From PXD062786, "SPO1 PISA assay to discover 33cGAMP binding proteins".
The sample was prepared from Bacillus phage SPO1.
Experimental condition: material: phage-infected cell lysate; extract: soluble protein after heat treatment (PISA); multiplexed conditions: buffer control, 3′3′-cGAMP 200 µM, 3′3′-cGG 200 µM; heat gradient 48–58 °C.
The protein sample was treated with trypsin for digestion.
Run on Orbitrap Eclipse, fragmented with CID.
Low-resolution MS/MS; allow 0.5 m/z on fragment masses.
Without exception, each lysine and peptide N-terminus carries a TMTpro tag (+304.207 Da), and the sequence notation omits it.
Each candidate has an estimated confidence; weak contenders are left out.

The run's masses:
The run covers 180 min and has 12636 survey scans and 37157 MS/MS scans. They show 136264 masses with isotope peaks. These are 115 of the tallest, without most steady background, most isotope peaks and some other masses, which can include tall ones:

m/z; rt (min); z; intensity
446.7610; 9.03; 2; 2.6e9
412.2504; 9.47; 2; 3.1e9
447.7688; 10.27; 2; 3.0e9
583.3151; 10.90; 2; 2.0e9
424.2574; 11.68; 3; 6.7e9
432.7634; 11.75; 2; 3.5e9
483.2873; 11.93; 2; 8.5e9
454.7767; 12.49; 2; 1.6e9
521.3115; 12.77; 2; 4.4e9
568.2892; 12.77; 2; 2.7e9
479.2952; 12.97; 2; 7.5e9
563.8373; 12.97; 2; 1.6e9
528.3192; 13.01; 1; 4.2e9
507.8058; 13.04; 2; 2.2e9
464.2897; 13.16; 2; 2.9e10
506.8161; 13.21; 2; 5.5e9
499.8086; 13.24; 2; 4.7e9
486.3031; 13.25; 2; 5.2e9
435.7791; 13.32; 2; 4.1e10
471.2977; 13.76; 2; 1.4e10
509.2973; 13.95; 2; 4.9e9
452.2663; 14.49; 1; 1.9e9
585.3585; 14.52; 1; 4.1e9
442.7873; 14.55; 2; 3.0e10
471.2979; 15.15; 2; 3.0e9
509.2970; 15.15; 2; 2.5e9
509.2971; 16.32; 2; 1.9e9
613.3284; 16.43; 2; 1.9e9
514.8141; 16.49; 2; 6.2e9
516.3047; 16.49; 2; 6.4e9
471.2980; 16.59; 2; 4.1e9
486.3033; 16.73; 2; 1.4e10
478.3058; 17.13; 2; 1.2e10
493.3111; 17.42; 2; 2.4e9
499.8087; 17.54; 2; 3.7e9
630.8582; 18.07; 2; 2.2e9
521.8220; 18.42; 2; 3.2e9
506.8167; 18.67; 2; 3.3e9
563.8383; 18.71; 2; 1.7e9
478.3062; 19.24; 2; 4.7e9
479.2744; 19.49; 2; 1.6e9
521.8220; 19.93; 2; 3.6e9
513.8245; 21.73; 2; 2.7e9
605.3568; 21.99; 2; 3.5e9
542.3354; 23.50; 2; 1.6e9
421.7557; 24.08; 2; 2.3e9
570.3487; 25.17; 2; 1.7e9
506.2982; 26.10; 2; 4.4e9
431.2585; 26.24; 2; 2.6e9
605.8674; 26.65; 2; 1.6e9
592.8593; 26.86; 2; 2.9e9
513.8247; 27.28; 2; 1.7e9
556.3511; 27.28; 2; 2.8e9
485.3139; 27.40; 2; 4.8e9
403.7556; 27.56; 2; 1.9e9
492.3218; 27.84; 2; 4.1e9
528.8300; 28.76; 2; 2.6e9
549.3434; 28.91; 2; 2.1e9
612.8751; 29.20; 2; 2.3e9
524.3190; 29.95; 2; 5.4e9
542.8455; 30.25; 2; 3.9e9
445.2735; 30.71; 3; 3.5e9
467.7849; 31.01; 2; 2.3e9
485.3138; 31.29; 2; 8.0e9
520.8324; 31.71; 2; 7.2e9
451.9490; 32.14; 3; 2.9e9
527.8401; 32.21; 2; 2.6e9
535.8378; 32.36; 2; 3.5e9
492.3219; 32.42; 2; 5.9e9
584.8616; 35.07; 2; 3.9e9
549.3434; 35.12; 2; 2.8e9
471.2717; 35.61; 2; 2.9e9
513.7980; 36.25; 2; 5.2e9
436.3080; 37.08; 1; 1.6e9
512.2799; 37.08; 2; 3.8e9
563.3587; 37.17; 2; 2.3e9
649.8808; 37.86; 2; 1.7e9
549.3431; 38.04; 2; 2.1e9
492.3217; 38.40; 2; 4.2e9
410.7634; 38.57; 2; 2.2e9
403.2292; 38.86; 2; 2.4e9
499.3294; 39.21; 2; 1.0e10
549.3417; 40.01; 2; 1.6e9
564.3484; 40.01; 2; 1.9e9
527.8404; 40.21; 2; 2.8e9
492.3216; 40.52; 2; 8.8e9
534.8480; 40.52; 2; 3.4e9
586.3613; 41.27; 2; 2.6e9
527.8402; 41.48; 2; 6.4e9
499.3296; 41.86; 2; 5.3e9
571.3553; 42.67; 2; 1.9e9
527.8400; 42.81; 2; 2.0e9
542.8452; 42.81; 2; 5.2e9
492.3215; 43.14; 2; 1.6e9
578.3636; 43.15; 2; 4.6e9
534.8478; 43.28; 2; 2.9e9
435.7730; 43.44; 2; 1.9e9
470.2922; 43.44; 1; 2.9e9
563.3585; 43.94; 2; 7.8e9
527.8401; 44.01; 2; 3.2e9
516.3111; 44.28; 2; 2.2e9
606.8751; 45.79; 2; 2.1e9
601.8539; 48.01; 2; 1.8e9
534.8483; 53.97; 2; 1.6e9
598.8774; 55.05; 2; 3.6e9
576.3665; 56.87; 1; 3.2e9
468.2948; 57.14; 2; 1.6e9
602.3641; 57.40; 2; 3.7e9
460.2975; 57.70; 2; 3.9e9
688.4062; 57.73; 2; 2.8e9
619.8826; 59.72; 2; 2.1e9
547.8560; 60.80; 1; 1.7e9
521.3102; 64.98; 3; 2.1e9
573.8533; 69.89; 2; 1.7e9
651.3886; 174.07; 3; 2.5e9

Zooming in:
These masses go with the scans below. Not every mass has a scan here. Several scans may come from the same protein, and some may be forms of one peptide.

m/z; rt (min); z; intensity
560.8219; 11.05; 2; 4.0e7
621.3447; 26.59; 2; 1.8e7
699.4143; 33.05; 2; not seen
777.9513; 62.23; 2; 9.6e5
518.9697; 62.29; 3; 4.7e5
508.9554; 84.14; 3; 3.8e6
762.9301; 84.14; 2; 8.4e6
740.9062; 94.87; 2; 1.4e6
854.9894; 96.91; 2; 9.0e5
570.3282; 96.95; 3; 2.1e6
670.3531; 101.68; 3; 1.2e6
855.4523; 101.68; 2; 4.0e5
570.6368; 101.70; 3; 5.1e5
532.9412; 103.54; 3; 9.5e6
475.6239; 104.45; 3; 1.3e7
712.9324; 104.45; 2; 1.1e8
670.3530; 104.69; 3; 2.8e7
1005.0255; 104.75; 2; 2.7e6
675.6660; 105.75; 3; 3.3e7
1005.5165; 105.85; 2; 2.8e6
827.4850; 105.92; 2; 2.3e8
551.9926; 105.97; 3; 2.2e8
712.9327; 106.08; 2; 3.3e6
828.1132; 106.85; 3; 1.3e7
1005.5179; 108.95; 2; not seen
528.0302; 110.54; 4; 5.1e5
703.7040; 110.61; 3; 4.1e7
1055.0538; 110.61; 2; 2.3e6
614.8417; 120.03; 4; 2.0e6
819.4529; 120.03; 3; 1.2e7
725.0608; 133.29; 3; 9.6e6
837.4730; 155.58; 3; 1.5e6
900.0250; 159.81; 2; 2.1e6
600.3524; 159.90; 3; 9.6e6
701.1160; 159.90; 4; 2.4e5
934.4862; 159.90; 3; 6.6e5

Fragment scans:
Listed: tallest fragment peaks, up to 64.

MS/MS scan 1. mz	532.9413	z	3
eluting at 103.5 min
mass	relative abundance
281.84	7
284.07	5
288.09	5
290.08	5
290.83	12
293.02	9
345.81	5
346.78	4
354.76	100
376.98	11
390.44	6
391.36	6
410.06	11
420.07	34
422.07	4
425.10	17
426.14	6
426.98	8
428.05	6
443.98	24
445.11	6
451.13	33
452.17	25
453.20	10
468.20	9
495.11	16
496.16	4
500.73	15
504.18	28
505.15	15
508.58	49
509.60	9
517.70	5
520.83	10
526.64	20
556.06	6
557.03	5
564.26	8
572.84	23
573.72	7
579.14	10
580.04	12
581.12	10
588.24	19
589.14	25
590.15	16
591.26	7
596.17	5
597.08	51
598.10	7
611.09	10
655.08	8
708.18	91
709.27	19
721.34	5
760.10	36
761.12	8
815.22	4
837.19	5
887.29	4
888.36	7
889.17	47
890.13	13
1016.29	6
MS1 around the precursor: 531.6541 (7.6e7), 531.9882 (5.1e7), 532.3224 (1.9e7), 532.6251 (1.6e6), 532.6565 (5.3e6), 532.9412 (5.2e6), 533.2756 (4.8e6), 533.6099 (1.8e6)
Best match: YEYEPWHLR, secure
Explained peaks: 354.76 (y(5)²⁺), 708.18 (y(5)), 597.08 (b(2)), 889.17 (b(4)), 760.10 (b(3)), 709.27 (y(5) M+1), 425.10 (y(3)), 500.73 (y(7)²⁺), 890.13 (b(4) M+1), 410.06 (y(6)-H2O²⁺), 611.09 (y(4)), 579.14 (b(2)-H2O), 468.20 (b(1)), 655.08 (b(7)²⁺), 761.12 (b(3) M+1), 598.10 (b(2) M+1), 426.14 (y(3) M+1), 288.09 (y(2)), 837.19 (y(6))

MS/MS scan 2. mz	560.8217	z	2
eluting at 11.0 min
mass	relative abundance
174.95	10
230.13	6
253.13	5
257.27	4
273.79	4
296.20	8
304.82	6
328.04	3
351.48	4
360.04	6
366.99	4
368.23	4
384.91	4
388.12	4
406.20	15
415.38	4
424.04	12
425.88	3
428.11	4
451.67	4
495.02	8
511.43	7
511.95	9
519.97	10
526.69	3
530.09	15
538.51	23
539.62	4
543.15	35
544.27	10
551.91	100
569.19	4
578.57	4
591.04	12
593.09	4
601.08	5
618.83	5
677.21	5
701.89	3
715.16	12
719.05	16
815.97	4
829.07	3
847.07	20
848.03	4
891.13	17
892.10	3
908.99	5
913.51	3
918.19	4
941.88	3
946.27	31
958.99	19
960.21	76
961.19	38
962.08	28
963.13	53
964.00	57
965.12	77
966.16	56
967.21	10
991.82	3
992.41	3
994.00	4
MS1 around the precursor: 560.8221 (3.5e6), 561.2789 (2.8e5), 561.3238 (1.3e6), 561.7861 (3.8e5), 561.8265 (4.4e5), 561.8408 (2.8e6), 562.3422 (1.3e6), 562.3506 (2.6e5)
Best match: TNAQQVR, secure
Explained peaks: 551.91 (precursor-H2O²⁺), 946.27 (b(6)), 847.07 (b(5)), 719.05 (b(4)), 530.09 (y(4)), 406.20 (b(1)), 715.16 (y(6)), 591.04 (b(3)), 174.95 (y(1)), 519.97 (b(2)), 601.08 (y(5)), 273.79 (y(2)), 384.91 (y(3)-NH3), 848.03 (b(5) M+1), 829.07 (b(5)-H2O)

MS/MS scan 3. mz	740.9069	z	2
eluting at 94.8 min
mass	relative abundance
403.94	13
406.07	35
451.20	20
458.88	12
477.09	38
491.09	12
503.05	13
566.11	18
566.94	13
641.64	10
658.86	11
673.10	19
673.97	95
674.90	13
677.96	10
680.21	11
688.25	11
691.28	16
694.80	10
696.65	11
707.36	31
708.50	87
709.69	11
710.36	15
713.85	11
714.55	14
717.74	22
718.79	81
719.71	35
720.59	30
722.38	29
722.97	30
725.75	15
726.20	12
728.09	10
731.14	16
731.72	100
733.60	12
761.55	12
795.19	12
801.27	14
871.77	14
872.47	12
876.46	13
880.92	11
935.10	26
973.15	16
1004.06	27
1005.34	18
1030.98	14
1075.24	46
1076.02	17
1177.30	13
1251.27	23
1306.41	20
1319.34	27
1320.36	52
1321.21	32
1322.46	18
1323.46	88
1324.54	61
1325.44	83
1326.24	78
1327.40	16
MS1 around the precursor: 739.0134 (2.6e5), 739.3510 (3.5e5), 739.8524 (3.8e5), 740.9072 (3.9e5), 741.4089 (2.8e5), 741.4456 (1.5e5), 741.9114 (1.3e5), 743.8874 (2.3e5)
Best match: TAPNLATFGER, secure
Explained peaks: 731.72 (precursor-H2O²⁺), 1075.24 (y(10)), 477.09 (b(2)), 406.07 (b(1)), 1306.41 (b(10)), 801.27 (b(5)), 1177.30 (b(9)), 680.21 (y(6)), 688.25 (b(4))

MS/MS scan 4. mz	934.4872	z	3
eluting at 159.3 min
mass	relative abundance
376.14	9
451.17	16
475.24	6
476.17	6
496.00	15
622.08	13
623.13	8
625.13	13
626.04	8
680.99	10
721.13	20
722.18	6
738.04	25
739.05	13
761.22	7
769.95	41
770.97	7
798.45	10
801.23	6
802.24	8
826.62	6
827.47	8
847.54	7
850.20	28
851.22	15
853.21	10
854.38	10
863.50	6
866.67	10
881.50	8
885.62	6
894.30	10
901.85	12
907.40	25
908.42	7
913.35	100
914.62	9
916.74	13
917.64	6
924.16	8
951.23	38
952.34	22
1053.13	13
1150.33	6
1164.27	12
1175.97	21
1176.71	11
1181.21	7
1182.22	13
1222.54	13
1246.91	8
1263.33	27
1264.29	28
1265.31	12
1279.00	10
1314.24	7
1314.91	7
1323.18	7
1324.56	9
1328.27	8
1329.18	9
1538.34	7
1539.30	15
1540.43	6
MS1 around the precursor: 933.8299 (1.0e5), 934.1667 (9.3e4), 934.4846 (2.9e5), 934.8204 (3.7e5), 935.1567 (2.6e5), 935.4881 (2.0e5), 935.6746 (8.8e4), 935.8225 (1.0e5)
Best match: AVFVETPTNPLM[Oxidation]QEADIEHIAR, secure
Explained peaks: 769.95 (y(13)²⁺), 951.23 (b(6)), 850.20 (b(5)), 1263.33 (b(9)), 738.04 (y(6)), 952.34 (b(6) M+1), 851.22 (b(5) M+1), 496.00 (y(4)), 1053.13 (y(9)), 622.08 (b(3)), 625.13 (y(5)), 916.74 (y(16)-H2O²⁺), 739.05 (y(6) M+1), 1164.27 (y(10)-NH3 or y(20)²⁺), 1279.00 (b(20)²⁺), 853.21 (y(7)), 1328.27 (y(11)), 924.16 (y(8)), 1181.21 (y(10)), 1538.34 (y(13)), 826.62 (y(14)²⁺)

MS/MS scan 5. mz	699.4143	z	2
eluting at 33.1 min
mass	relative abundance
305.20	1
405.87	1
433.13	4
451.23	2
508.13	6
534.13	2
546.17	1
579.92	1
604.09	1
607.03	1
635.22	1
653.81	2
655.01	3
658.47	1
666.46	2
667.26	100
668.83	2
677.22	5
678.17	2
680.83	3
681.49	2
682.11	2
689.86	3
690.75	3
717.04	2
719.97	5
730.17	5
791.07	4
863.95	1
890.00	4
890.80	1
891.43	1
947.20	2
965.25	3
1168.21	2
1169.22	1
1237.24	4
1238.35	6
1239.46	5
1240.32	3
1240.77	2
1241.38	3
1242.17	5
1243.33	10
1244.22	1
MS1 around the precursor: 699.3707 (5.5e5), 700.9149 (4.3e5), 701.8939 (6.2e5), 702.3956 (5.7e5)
Best match: QTGEAVGK, probable
Explained peaks: 508.13 (y(2)), 719.97 (b(4)), 791.07 (b(5)), 965.25 (y(7)), 534.13 (b(2))

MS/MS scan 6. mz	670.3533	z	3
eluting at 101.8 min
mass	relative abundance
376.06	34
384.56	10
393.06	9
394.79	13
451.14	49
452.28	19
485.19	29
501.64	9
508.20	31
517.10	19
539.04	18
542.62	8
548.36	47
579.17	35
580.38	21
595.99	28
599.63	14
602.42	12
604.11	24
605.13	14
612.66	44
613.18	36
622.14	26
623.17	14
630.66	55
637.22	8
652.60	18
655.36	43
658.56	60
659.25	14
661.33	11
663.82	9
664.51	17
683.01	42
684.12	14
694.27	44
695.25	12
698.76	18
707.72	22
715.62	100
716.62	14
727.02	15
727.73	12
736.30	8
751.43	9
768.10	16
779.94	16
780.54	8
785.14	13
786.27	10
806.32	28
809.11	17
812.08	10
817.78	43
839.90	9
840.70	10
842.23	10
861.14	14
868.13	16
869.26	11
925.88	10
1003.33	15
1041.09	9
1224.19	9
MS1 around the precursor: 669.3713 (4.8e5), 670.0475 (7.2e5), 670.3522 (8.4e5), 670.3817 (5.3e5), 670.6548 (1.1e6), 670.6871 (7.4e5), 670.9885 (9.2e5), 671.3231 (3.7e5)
Best match: YDADVNLEYNGK, probable
Explained peaks: 451.14 (y(1)), 548.36 (b(7)²⁺), 694.27 (b(9)²⁺), 612.66 (b(8)²⁺), 508.20 (y(2)), 622.14 (y(3)), 452.28 (y(1) M+1), 664.51 (precursor-H2O³⁺), 868.13 (b(5)), 779.94 (b(11)²⁺), 785.14 (y(4)), 869.26 (b(5) M+1), 751.43 (b(10)²⁺)

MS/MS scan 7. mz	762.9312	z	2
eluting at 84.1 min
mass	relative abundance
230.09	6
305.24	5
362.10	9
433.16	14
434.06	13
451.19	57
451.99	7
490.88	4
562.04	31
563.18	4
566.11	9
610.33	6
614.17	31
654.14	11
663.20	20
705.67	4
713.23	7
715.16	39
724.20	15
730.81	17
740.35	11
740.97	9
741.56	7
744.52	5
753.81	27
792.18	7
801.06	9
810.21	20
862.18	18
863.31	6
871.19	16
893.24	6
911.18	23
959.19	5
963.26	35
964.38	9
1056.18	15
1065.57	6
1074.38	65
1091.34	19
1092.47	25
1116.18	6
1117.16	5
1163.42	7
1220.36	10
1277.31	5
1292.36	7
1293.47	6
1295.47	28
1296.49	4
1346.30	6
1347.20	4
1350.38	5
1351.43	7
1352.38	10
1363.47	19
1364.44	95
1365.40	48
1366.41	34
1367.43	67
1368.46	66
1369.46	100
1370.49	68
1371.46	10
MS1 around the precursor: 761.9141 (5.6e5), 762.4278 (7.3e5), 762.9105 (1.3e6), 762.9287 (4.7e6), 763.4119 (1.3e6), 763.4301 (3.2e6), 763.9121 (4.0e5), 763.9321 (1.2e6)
Best match: GAETFTYK, secure
Explained peaks: 1074.38 (b(7)), 451.19 (y(1)), 715.16 (y(3)), 963.26 (y(5)), 614.17 (y(2)), 562.04 (b(3)), 753.81 (precursor-H2O²⁺), 1092.47 (y(6)), 911.18 (b(6)), 663.20 (b(4)), 810.21 (b(5)), 862.18 (y(4)), 1056.18 (b(7)-H2O), 433.16 (b(2)), 964.38 (y(5) M+1), 362.10 (b(1)), 1163.42 (y(7)), 451.99 (y(1) M+1), 792.18 (b(5)-H2O), 893.24 (b(6)-H2O), 863.31 (y(4) M+1), 563.18 (b(3) M+1)

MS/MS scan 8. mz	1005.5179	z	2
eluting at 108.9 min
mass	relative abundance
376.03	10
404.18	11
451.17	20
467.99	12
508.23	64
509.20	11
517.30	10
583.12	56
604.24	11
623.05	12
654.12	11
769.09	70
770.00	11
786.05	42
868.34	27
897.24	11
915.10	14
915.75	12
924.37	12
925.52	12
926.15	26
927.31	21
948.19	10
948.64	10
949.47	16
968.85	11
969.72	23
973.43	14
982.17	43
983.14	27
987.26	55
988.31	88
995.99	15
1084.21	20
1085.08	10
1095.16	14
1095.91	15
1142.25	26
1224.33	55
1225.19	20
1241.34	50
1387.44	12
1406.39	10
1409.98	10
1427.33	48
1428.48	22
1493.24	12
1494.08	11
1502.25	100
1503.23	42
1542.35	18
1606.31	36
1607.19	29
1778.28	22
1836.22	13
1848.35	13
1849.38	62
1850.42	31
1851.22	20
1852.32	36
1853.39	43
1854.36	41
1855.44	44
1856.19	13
Compared with scan 6, the neutral mass is about 0.98 Da heavier. Recurring here: scan 6's b(5), y(1) and y(2).
Best match: YDADVNLEYN[Deamidated]GK, secure
Explained peaks: 1502.25 (b(10)), 769.09 (b(4)), 508.23 (y(2)), 583.12 (b(2)), 1224.33 (b(8)), 1241.34 (y(8)), 1427.33 (y(10)), 982.17 (b(6)), 1503.23 (b(10) M+1), 786.05 (y(4)), 868.34 (b(5)), 983.14 (b(6) M+1), 1142.25 (y(7)), 1428.48 (y(10) M+1), 1225.19 (b(8) M+1), 451.17 (y(1)), 1542.35 (y(11) or b(11)-NH3), 1095.16 (b(7)), 915.10 (y(5)), 1387.44 (b(9)), 467.99 (b(1)), 623.05 (y(3)), 509.20 (y(2) M+1), 770.00 (b(4) M+1), 897.24 (y(5)-H2O), 654.12 (b(3))

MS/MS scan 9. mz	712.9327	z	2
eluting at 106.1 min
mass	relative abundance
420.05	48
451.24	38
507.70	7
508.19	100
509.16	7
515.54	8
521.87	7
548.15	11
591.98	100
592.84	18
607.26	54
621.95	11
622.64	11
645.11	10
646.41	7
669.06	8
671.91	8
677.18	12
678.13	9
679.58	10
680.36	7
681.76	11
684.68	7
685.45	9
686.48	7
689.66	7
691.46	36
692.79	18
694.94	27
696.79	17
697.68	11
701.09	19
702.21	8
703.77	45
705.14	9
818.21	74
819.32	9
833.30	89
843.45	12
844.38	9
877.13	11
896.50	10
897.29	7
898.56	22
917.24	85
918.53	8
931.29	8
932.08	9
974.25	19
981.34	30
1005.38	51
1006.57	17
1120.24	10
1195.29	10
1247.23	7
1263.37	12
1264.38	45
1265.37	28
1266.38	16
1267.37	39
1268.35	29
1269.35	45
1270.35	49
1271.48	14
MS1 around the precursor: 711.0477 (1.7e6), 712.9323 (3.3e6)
Best match: DGDLLVGK, secure
Explained peaks: 591.98 (b(3)), 508.19 (y(2)), 833.30 (y(5)), 917.24 (b(6)), 818.21 (b(5)), 607.26 (y(3)), 1005.38 (y(7)), 420.05 (b(1)), 703.77 (precursor-H2O²⁺), 451.24 (y(1)), 974.25 (b(7)), 592.84 (b(3) M+1), 1006.57 (y(7) M+1), 819.32 (b(5) M+1), 705.14 (b(4)), 931.29 (y(6)-NH3), 509.16 (y(2) M+1)

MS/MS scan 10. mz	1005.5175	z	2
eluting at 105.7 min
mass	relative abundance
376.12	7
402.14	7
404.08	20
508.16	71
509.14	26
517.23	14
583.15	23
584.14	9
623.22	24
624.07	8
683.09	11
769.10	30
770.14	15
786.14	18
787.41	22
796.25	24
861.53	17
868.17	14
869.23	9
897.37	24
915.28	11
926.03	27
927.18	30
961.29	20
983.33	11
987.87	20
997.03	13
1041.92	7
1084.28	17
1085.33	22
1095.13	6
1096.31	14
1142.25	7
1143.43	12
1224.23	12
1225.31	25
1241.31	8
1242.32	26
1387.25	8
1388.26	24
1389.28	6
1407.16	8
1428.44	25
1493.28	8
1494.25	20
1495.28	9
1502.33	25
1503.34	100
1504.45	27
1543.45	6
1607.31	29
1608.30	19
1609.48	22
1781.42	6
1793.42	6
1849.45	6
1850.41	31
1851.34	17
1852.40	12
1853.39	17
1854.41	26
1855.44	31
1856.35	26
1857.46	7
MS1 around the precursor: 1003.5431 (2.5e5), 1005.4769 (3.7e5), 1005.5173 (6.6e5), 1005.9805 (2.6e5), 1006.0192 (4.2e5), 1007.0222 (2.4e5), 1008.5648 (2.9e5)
The same precursor as scan 8, but 3 min earlier. Shared peaks include scan 8's b(2), b(4), b(5), y(2), y(3), y(4) and y(5).
Best match: YDADVNLEYN[Deamidated]GK, secure
Explained peaks: 508.16 (y(2)), 769.10 (b(4)), 509.14 (y(2) M+1), 897.37 (y(5)-H2O), 623.22 (y(3)), 583.15 (b(2)), 786.14 (y(4)), 770.14 (b(4) M+1), 868.17 (b(5)), 915.28 (y(5)), 584.14 (b(2) M+1), 869.23 (b(5) M+1), 624.07 (y(3) M+1)

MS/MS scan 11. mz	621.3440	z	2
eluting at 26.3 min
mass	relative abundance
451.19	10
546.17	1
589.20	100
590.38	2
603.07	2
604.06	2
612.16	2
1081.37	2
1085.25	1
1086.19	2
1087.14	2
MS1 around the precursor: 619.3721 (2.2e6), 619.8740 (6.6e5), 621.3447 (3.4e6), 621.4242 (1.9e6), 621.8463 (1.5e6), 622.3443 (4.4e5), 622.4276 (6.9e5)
Best match: QM[Oxidation]SSLVTR, uncertain
Explained peaks: -

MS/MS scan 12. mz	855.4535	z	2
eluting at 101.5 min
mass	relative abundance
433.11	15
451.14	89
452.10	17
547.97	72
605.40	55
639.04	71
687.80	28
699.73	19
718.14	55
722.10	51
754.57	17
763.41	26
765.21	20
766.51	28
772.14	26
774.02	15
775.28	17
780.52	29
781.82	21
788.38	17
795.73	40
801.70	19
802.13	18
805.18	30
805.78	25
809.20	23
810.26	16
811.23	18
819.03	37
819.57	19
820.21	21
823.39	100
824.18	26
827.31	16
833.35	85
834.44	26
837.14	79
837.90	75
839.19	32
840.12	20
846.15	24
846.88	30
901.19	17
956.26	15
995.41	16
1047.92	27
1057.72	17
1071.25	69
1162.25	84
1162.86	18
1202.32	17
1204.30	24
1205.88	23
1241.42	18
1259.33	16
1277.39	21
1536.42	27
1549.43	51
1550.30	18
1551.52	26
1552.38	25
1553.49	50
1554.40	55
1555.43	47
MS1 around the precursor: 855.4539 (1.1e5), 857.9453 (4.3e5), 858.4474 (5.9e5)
Best match: QDGGFFDTSK, secure
Explained peaks: 451.14 (y(1)), 1162.25 (y(8)), 547.97 (b(2)), 639.04 (y(3) or y(9)²⁺), 1071.25 (b(7)), 846.15 (precursor-H2O²⁺), 809.20 (b(5)), 1277.39 (y(9)), 1241.42 (b(9)-H2O), 901.19 (y(5)), 452.10 (y(1) M+1), 1259.33 (b(9)), 810.26 (b(5) M+1), 433.11 (b(1) or y(1)-H2O), 956.26 (b(6))

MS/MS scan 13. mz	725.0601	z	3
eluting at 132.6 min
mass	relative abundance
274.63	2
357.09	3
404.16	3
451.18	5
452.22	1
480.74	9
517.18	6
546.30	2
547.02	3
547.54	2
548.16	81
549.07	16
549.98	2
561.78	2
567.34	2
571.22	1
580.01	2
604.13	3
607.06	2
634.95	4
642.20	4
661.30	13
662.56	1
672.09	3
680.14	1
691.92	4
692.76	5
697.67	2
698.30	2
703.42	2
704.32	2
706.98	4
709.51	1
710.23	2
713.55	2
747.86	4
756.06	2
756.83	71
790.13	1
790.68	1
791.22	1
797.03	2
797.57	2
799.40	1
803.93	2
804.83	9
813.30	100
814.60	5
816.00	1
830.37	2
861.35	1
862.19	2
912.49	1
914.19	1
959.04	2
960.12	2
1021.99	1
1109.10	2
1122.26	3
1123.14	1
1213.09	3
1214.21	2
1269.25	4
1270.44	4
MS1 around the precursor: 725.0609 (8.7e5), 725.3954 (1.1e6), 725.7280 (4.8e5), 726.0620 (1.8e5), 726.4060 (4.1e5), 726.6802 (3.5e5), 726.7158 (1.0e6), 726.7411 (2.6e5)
Best match: VISPEEYM[Oxidation]NELPK, secure
Explained peaks: 813.30 (b(11)²⁺), 548.16 (y(2)), 756.83 (b(10)²⁺), 549.07 (y(2) M+1), 661.30 (y(3)), 804.83 (b(11)-NH3²⁺ or b(11)-H2O²⁺), 480.74 (b(6)²⁺), 517.18 (b(2)), 451.18 (y(1)), 747.86 (b(10)-H2O²⁺), 604.13 (b(3)), 672.09 (y(8)²⁺), 404.16 (b(1)), 561.78 (b(7)²⁺), 452.22 (y(1) M+1)

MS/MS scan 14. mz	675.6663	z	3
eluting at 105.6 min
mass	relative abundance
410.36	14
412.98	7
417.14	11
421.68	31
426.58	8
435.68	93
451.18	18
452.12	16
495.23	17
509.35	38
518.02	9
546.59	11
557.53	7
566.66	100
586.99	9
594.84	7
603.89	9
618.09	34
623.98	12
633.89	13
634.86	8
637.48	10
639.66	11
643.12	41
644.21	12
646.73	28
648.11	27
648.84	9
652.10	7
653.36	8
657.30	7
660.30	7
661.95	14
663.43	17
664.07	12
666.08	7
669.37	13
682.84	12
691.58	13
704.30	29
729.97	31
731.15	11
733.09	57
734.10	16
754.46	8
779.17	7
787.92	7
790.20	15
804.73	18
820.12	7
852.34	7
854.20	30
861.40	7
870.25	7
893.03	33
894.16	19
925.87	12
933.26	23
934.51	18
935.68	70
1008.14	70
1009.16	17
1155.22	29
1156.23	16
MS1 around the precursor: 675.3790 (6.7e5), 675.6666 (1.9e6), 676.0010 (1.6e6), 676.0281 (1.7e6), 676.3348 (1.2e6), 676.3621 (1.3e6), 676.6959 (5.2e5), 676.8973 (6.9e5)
Best match: AIEDHFDYSPELER, secure
Explained peaks: 566.66 (b(7)²⁺), 435.68 (b(5)²⁺), 1008.14 (y(8)), 733.09 (b(4)), 643.12 (y(5)), 509.35 (b(6)²⁺), 618.09 (b(3)), 893.03 (y(7)), 729.97 (y(6)), 1155.22 (y(9)), 704.30 (y(11)²⁺), 646.73 (y(10)²⁺), 648.11 (b(8)²⁺), 894.16 (y(7) M+1), 804.73 (b(11)²⁺), 1009.16 (y(8) M+1), 734.10 (b(4) M+1), 1156.23 (y(9) M+1), 691.58 (b(9)²⁺), 669.37 (precursor-H2O³⁺), 644.21 (y(5) M+1), 925.87 (b(13)²⁺), 731.15 (y(6) M+1), 870.25 (b(5)), 861.40 (b(12)²⁺), 557.53 (b(7)-H2O²⁺)

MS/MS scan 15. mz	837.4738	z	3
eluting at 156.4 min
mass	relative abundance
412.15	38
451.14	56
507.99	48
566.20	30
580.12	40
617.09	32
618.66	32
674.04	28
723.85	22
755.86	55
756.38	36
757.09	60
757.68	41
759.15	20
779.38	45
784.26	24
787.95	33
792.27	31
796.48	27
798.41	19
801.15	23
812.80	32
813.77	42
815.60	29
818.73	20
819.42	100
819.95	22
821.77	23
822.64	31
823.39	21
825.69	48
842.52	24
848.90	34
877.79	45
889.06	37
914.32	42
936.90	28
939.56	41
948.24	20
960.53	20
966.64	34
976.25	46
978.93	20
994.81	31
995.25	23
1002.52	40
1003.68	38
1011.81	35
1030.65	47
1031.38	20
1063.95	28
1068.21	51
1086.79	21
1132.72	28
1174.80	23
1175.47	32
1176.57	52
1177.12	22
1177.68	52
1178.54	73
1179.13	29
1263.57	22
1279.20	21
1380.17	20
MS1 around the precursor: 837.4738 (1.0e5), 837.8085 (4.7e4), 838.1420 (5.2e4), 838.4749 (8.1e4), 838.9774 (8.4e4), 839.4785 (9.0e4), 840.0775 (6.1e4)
Best match: KQELEFELEGPIISNR, probable
Explained peaks: 757.09 (b(7)²⁺), 1068.21 (b(13)²⁺), 813.77 (b(8)²⁺), 756.38 (y(7)), 1011.81 (b(12)²⁺), 966.64 (a(3)), 994.81 (b(3)), 759.15 (y(13)²⁺)

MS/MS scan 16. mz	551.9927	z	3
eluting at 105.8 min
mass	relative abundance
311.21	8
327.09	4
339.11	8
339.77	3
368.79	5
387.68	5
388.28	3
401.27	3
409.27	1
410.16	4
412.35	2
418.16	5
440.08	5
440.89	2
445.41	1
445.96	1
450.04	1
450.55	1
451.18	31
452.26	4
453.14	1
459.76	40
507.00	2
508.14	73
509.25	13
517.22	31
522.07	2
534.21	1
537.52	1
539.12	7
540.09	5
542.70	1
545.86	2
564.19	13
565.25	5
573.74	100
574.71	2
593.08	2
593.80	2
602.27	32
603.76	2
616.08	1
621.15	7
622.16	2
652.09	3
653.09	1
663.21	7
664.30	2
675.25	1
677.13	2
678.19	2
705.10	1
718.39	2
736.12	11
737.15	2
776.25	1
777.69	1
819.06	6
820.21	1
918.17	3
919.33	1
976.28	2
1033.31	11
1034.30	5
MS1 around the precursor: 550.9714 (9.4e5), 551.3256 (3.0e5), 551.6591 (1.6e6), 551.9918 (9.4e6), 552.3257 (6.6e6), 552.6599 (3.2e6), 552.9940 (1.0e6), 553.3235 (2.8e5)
Best match: LEGTNVDLGK, secure
Explained peaks: 573.74 (b(8)²⁺), 508.14 (y(2)), 459.76 (b(6)²⁺), 602.27 (b(9)²⁺), 517.22 (b(7)²⁺), 451.18 (y(1)), 509.25 (y(2) M+1), 736.12 (y(4)), 1033.31 (b(7)), 311.21 (y(3)²⁺), 621.15 (y(3)), 1034.30 (b(7) M+1), 452.26 (y(1) M+1), 918.17 (b(6)), 737.15 (y(4) M+1), 622.16 (y(3) M+1), 919.33 (b(6) M+1)

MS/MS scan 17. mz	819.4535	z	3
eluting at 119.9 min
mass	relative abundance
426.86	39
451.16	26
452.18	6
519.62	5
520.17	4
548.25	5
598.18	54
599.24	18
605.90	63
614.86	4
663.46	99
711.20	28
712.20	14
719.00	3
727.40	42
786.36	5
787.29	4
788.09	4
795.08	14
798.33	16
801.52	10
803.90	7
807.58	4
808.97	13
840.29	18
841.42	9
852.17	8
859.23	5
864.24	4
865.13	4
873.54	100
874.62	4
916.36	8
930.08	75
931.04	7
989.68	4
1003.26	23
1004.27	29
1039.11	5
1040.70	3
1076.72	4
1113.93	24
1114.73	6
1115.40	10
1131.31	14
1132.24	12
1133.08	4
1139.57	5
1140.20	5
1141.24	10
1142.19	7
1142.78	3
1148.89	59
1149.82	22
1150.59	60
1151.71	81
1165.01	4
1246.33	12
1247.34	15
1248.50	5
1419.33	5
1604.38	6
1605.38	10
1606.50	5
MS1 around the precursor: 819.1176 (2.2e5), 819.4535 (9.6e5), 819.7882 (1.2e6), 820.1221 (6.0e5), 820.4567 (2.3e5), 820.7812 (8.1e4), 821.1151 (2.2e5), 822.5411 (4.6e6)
Best match: KDSVGDDQYEIFK, secure
Explained peaks: 873.54 (b(10)²⁺), 663.46 (b(7)²⁺), 930.08 (b(11)²⁺), 605.90 (b(6)²⁺), 598.18 (y(2)), 727.40 (b(8)²⁺), 426.86 (b(2)²⁺), 711.20 (y(3)), 451.16 (y(1)), 1003.26 (y(5) or b(12)²⁺), 599.24 (y(2) M+1), 840.29 (y(4)), 712.20 (y(3) M+1), 1131.31 (y(6)), 808.97 (b(9)²⁺), 1132.24 (y(6) M+1), 1246.33 (y(7)), 841.42 (y(4) M+1), 852.17 (b(2)), 452.18 (y(1) M+1), 548.25 (b(5)²⁺), 519.62 (b(4)²⁺), 864.24 (b(10)-H2O²⁺)

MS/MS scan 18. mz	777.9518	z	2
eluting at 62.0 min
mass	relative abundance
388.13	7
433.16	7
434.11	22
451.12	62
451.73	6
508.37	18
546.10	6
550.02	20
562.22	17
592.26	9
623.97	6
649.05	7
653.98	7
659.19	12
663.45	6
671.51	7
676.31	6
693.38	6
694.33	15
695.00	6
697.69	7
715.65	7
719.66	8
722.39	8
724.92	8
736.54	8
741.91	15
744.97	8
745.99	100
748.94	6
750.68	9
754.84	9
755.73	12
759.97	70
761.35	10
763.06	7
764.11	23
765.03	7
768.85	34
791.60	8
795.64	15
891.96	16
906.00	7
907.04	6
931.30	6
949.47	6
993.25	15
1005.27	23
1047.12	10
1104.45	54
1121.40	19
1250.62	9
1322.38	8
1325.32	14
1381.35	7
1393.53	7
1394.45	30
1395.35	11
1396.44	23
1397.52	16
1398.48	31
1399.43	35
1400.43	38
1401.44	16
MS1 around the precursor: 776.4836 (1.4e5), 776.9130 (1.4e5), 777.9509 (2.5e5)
Best match: EQSDQLVK, secure
Explained peaks: 745.99 (b(4)-H2O), 451.12 (y(1)), 1104.45 (b(7)), 768.85 (precursor-H2O²⁺), 764.11 (b(4)), 1005.27 (b(6)), 434.11 (b(1)), 550.02 (y(2)), 1121.40 (y(7)), 562.22 (b(2)), 891.96 (b(5)), 993.25 (y(6)), 649.05 (b(3)), 433.16 (y(1)-H2O), 765.03 (b(4) M+1), 663.45 (y(3))

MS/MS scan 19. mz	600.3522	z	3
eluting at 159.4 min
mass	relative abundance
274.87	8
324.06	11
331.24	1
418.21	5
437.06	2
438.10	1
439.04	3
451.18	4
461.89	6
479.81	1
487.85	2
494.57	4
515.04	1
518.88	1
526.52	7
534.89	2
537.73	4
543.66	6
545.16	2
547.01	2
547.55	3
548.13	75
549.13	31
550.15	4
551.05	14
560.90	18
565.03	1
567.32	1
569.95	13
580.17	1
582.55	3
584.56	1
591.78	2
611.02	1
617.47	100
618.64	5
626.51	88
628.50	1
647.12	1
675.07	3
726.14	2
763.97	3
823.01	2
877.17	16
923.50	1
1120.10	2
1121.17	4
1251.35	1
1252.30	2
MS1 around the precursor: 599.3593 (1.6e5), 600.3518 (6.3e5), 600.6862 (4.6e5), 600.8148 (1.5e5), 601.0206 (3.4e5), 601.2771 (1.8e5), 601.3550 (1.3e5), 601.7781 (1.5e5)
Best match: EIEFVESLPK, secure
Explained peaks: 617.47 (b(8)-H2O²⁺), 626.51 (b(8)²⁺ or y(8)²⁺), 548.13 (y(2)), 549.13 (y(2) M+1), 560.90 (b(7)-H2O²⁺), 877.17 (y(5)), 569.95 (b(7)²⁺), 274.87 (y(2)²⁺), 526.52 (b(6)²⁺), 461.89 (b(5)²⁺), 451.18 (y(1)), 439.04 (y(5)²⁺), 547.01 (b(2))

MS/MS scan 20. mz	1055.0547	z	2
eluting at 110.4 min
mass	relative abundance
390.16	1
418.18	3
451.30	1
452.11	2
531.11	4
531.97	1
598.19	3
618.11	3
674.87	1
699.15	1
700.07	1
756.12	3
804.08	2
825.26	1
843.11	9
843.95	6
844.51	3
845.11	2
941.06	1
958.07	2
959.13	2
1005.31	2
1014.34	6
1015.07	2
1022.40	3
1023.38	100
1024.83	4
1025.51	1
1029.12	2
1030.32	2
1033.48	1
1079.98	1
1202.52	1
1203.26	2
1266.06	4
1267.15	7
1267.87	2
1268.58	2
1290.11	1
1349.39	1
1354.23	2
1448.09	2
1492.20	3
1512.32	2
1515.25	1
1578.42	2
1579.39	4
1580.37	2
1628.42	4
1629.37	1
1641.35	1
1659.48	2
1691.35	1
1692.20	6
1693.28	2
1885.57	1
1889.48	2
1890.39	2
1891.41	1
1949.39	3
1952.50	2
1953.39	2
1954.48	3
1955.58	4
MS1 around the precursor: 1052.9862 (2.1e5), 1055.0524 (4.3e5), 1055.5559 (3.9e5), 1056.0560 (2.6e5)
Best match: IISGEM[Oxidation]EADSGTFK, probable
Explained peaks: 843.11 (y(5)), 843.95 (y(5) M+1), 531.11 (b(2)), 418.18 (b(1)), 598.19 (y(2)), 618.11 (b(3)), 756.12 (y(4)), 531.97 (b(2) M+1)

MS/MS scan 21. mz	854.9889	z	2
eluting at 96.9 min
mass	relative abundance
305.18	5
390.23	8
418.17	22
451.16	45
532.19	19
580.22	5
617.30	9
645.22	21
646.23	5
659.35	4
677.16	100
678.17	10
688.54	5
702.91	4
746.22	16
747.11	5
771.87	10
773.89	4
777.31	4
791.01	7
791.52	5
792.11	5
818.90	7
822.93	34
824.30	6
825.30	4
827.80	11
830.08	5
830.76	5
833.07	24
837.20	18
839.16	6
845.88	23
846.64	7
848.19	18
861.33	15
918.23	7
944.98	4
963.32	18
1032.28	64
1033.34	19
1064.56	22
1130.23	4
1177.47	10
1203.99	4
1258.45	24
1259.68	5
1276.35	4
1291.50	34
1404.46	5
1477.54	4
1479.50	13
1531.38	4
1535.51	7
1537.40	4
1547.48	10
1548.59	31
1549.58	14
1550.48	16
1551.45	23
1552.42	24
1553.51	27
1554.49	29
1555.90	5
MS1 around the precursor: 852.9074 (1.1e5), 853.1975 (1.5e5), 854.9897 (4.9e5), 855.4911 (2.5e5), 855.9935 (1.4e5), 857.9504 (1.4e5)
Best match: LNLTDGNPEK, secure
Explained peaks: 677.16 (y(3)), 1032.28 (b(7)), 451.16 (y(1)), 1291.50 (y(9)), 1258.45 (b(9)), 845.88 (precursor-H2O²⁺), 418.17 (b(1)), 1064.56 (y(7)), 645.22 (b(3)), 532.19 (b(2)), 1033.34 (b(7) M+1), 963.32 (y(6)), 848.19 (y(5)), 746.22 (b(4)), 861.33 (b(5)), 678.17 (y(3) M+1), 1177.47 (y(8)), 617.30 (a(3)), 390.23 (a(1)), 918.23 (b(6)), 580.22 (y(2)), 747.11 (b(4) M+1), 659.35 (y(3)-H2O)

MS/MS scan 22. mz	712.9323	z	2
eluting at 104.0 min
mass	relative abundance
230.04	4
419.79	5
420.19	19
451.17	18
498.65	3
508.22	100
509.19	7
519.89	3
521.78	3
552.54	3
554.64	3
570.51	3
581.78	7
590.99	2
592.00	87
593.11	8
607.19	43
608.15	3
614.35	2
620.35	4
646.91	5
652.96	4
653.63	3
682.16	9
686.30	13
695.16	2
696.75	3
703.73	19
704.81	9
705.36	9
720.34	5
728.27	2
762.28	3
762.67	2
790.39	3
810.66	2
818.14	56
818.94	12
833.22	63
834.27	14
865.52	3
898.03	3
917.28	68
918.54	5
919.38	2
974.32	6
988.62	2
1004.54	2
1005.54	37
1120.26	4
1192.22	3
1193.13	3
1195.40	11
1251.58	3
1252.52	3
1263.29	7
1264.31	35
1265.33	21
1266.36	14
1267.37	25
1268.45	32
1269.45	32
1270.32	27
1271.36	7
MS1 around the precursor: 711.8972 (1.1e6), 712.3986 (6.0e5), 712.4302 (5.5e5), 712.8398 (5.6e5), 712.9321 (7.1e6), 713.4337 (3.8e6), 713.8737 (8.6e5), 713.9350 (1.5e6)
The same precursor as scan 9, but 2 min earlier. The peaks in common include scan 9's b(5), b(6), b(7), y(1), y(2), y(3), y(5) and y(7).
Best match: DGDLLVGK, secure
Explained peaks: 508.22 (y(2)), 592.00 (b(3)), 917.28 (b(6)), 833.22 (y(5)), 818.14 (b(5)), 607.19 (y(3)), 1005.54 (y(7)), 703.73 (precursor-H2O²⁺), 420.19 (b(1)), 451.17 (y(1)), 834.27 (y(5) M+1), 818.94 (b(5) M+1), 705.36 (b(4)), 593.11 (b(3) M+1), 509.19 (y(2) M+1), 974.32 (b(7)), 720.34 (y(4)), 790.39 (a(5)), 608.15 (y(3) M+1)

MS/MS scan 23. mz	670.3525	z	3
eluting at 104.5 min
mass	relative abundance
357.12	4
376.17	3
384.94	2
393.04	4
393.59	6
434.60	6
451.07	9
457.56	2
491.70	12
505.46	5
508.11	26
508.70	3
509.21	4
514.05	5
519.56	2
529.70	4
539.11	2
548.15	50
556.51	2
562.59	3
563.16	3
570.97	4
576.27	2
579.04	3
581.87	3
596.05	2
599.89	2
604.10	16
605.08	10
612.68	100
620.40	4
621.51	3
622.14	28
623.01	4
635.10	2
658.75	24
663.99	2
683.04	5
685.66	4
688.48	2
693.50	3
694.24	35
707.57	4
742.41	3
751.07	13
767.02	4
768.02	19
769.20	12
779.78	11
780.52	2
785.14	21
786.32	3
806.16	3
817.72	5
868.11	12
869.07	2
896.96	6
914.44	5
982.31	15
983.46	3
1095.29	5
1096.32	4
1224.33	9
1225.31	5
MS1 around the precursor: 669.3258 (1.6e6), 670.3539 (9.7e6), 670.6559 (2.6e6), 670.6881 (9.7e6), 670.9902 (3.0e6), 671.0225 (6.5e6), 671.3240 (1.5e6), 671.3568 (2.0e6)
The same precursor as scan 6, but 3 min later. Shared peaks include that scan's b(7)²⁺, b(8)²⁺, b(9)²⁺, b(11)²⁺, y(1), y(2), y(3) and y(4).
Best match: YDADVNLEYNGK, secure
Explained peaks: 612.68 (b(8)²⁺), 548.15 (b(7)²⁺), 694.24 (b(9)²⁺), 622.14 (y(3)), 508.11 (y(2)), 785.14 (y(4)), 982.31 (b(6)), 751.07 (b(10)²⁺ or b(4)-H2O), 868.11 (b(5)), 491.70 (b(6)²⁺), 779.78 (b(11)²⁺), 451.07 (y(1)), 1224.33 (b(8)), 1225.31 (b(8) M+1), 514.05 (y(6)²⁺), 1095.29 (b(7)), 393.04 (y(4)²⁺), 623.01 (y(3) M+1), 786.32 (y(4) M+1), 983.46 (b(6) M+1), 869.07 (b(5) M+1), 539.11 (b(7)-H2O²⁺), 457.56 (y(5)²⁺)

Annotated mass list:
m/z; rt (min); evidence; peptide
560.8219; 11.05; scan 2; TNAQQVR
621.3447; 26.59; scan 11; QM[Oxidation]SSLVTR (uncertain)
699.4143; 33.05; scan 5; QTGEAVGK
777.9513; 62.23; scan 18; EQSDQLVK
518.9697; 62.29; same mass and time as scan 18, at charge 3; EQSDQLVK
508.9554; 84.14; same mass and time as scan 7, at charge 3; GAETFTYK
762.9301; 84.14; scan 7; GAETFTYK
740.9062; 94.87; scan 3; TAPNLATFGER
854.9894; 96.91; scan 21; LNLTDGNPEK
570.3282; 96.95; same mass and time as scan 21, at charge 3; LNLTDGNPEK
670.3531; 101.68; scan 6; YDADVNLEYNGK
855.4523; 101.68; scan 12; QDGGFFDTSK
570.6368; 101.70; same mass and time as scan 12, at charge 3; QDGGFFDTSK
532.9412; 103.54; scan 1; YEYEPWHLR
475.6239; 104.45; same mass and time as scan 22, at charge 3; DGDLLVGK
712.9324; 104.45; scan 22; DGDLLVGK
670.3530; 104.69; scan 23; YDADVNLEYNGK
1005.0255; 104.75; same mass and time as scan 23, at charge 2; YDADVNLEYNGK
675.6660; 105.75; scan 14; AIEDHFDYSPELER
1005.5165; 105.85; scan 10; YDADVNLEYN[Deamidated]GK
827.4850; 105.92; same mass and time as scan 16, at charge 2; LEGTNVDLGK
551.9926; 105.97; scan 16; LEGTNVDLGK
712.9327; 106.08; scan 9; DGDLLVGK
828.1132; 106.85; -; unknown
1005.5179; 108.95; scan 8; YDADVNLEYN[Deamidated]GK
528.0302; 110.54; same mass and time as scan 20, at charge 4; IISGEM[Oxidation]EADSGTFK
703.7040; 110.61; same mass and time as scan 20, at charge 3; IISGEM[Oxidation]EADSGTFK
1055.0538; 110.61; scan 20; IISGEM[Oxidation]EADSGTFK
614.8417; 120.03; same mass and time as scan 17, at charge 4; KDSVGDDQYEIFK
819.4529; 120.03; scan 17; KDSVGDDQYEIFK
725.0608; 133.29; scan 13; VISPEEYM[Oxidation]NELPK
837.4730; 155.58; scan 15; KQELEFELEGPIISNR
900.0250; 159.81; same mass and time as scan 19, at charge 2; EIEFVESLPK
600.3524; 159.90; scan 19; EIEFVESLPK
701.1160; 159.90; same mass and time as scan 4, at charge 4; AVFVETPTNPLM[Oxidation]QEADIEHIAR
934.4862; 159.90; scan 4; AVFVETPTNPLM[Oxidation]QEADIEHIAR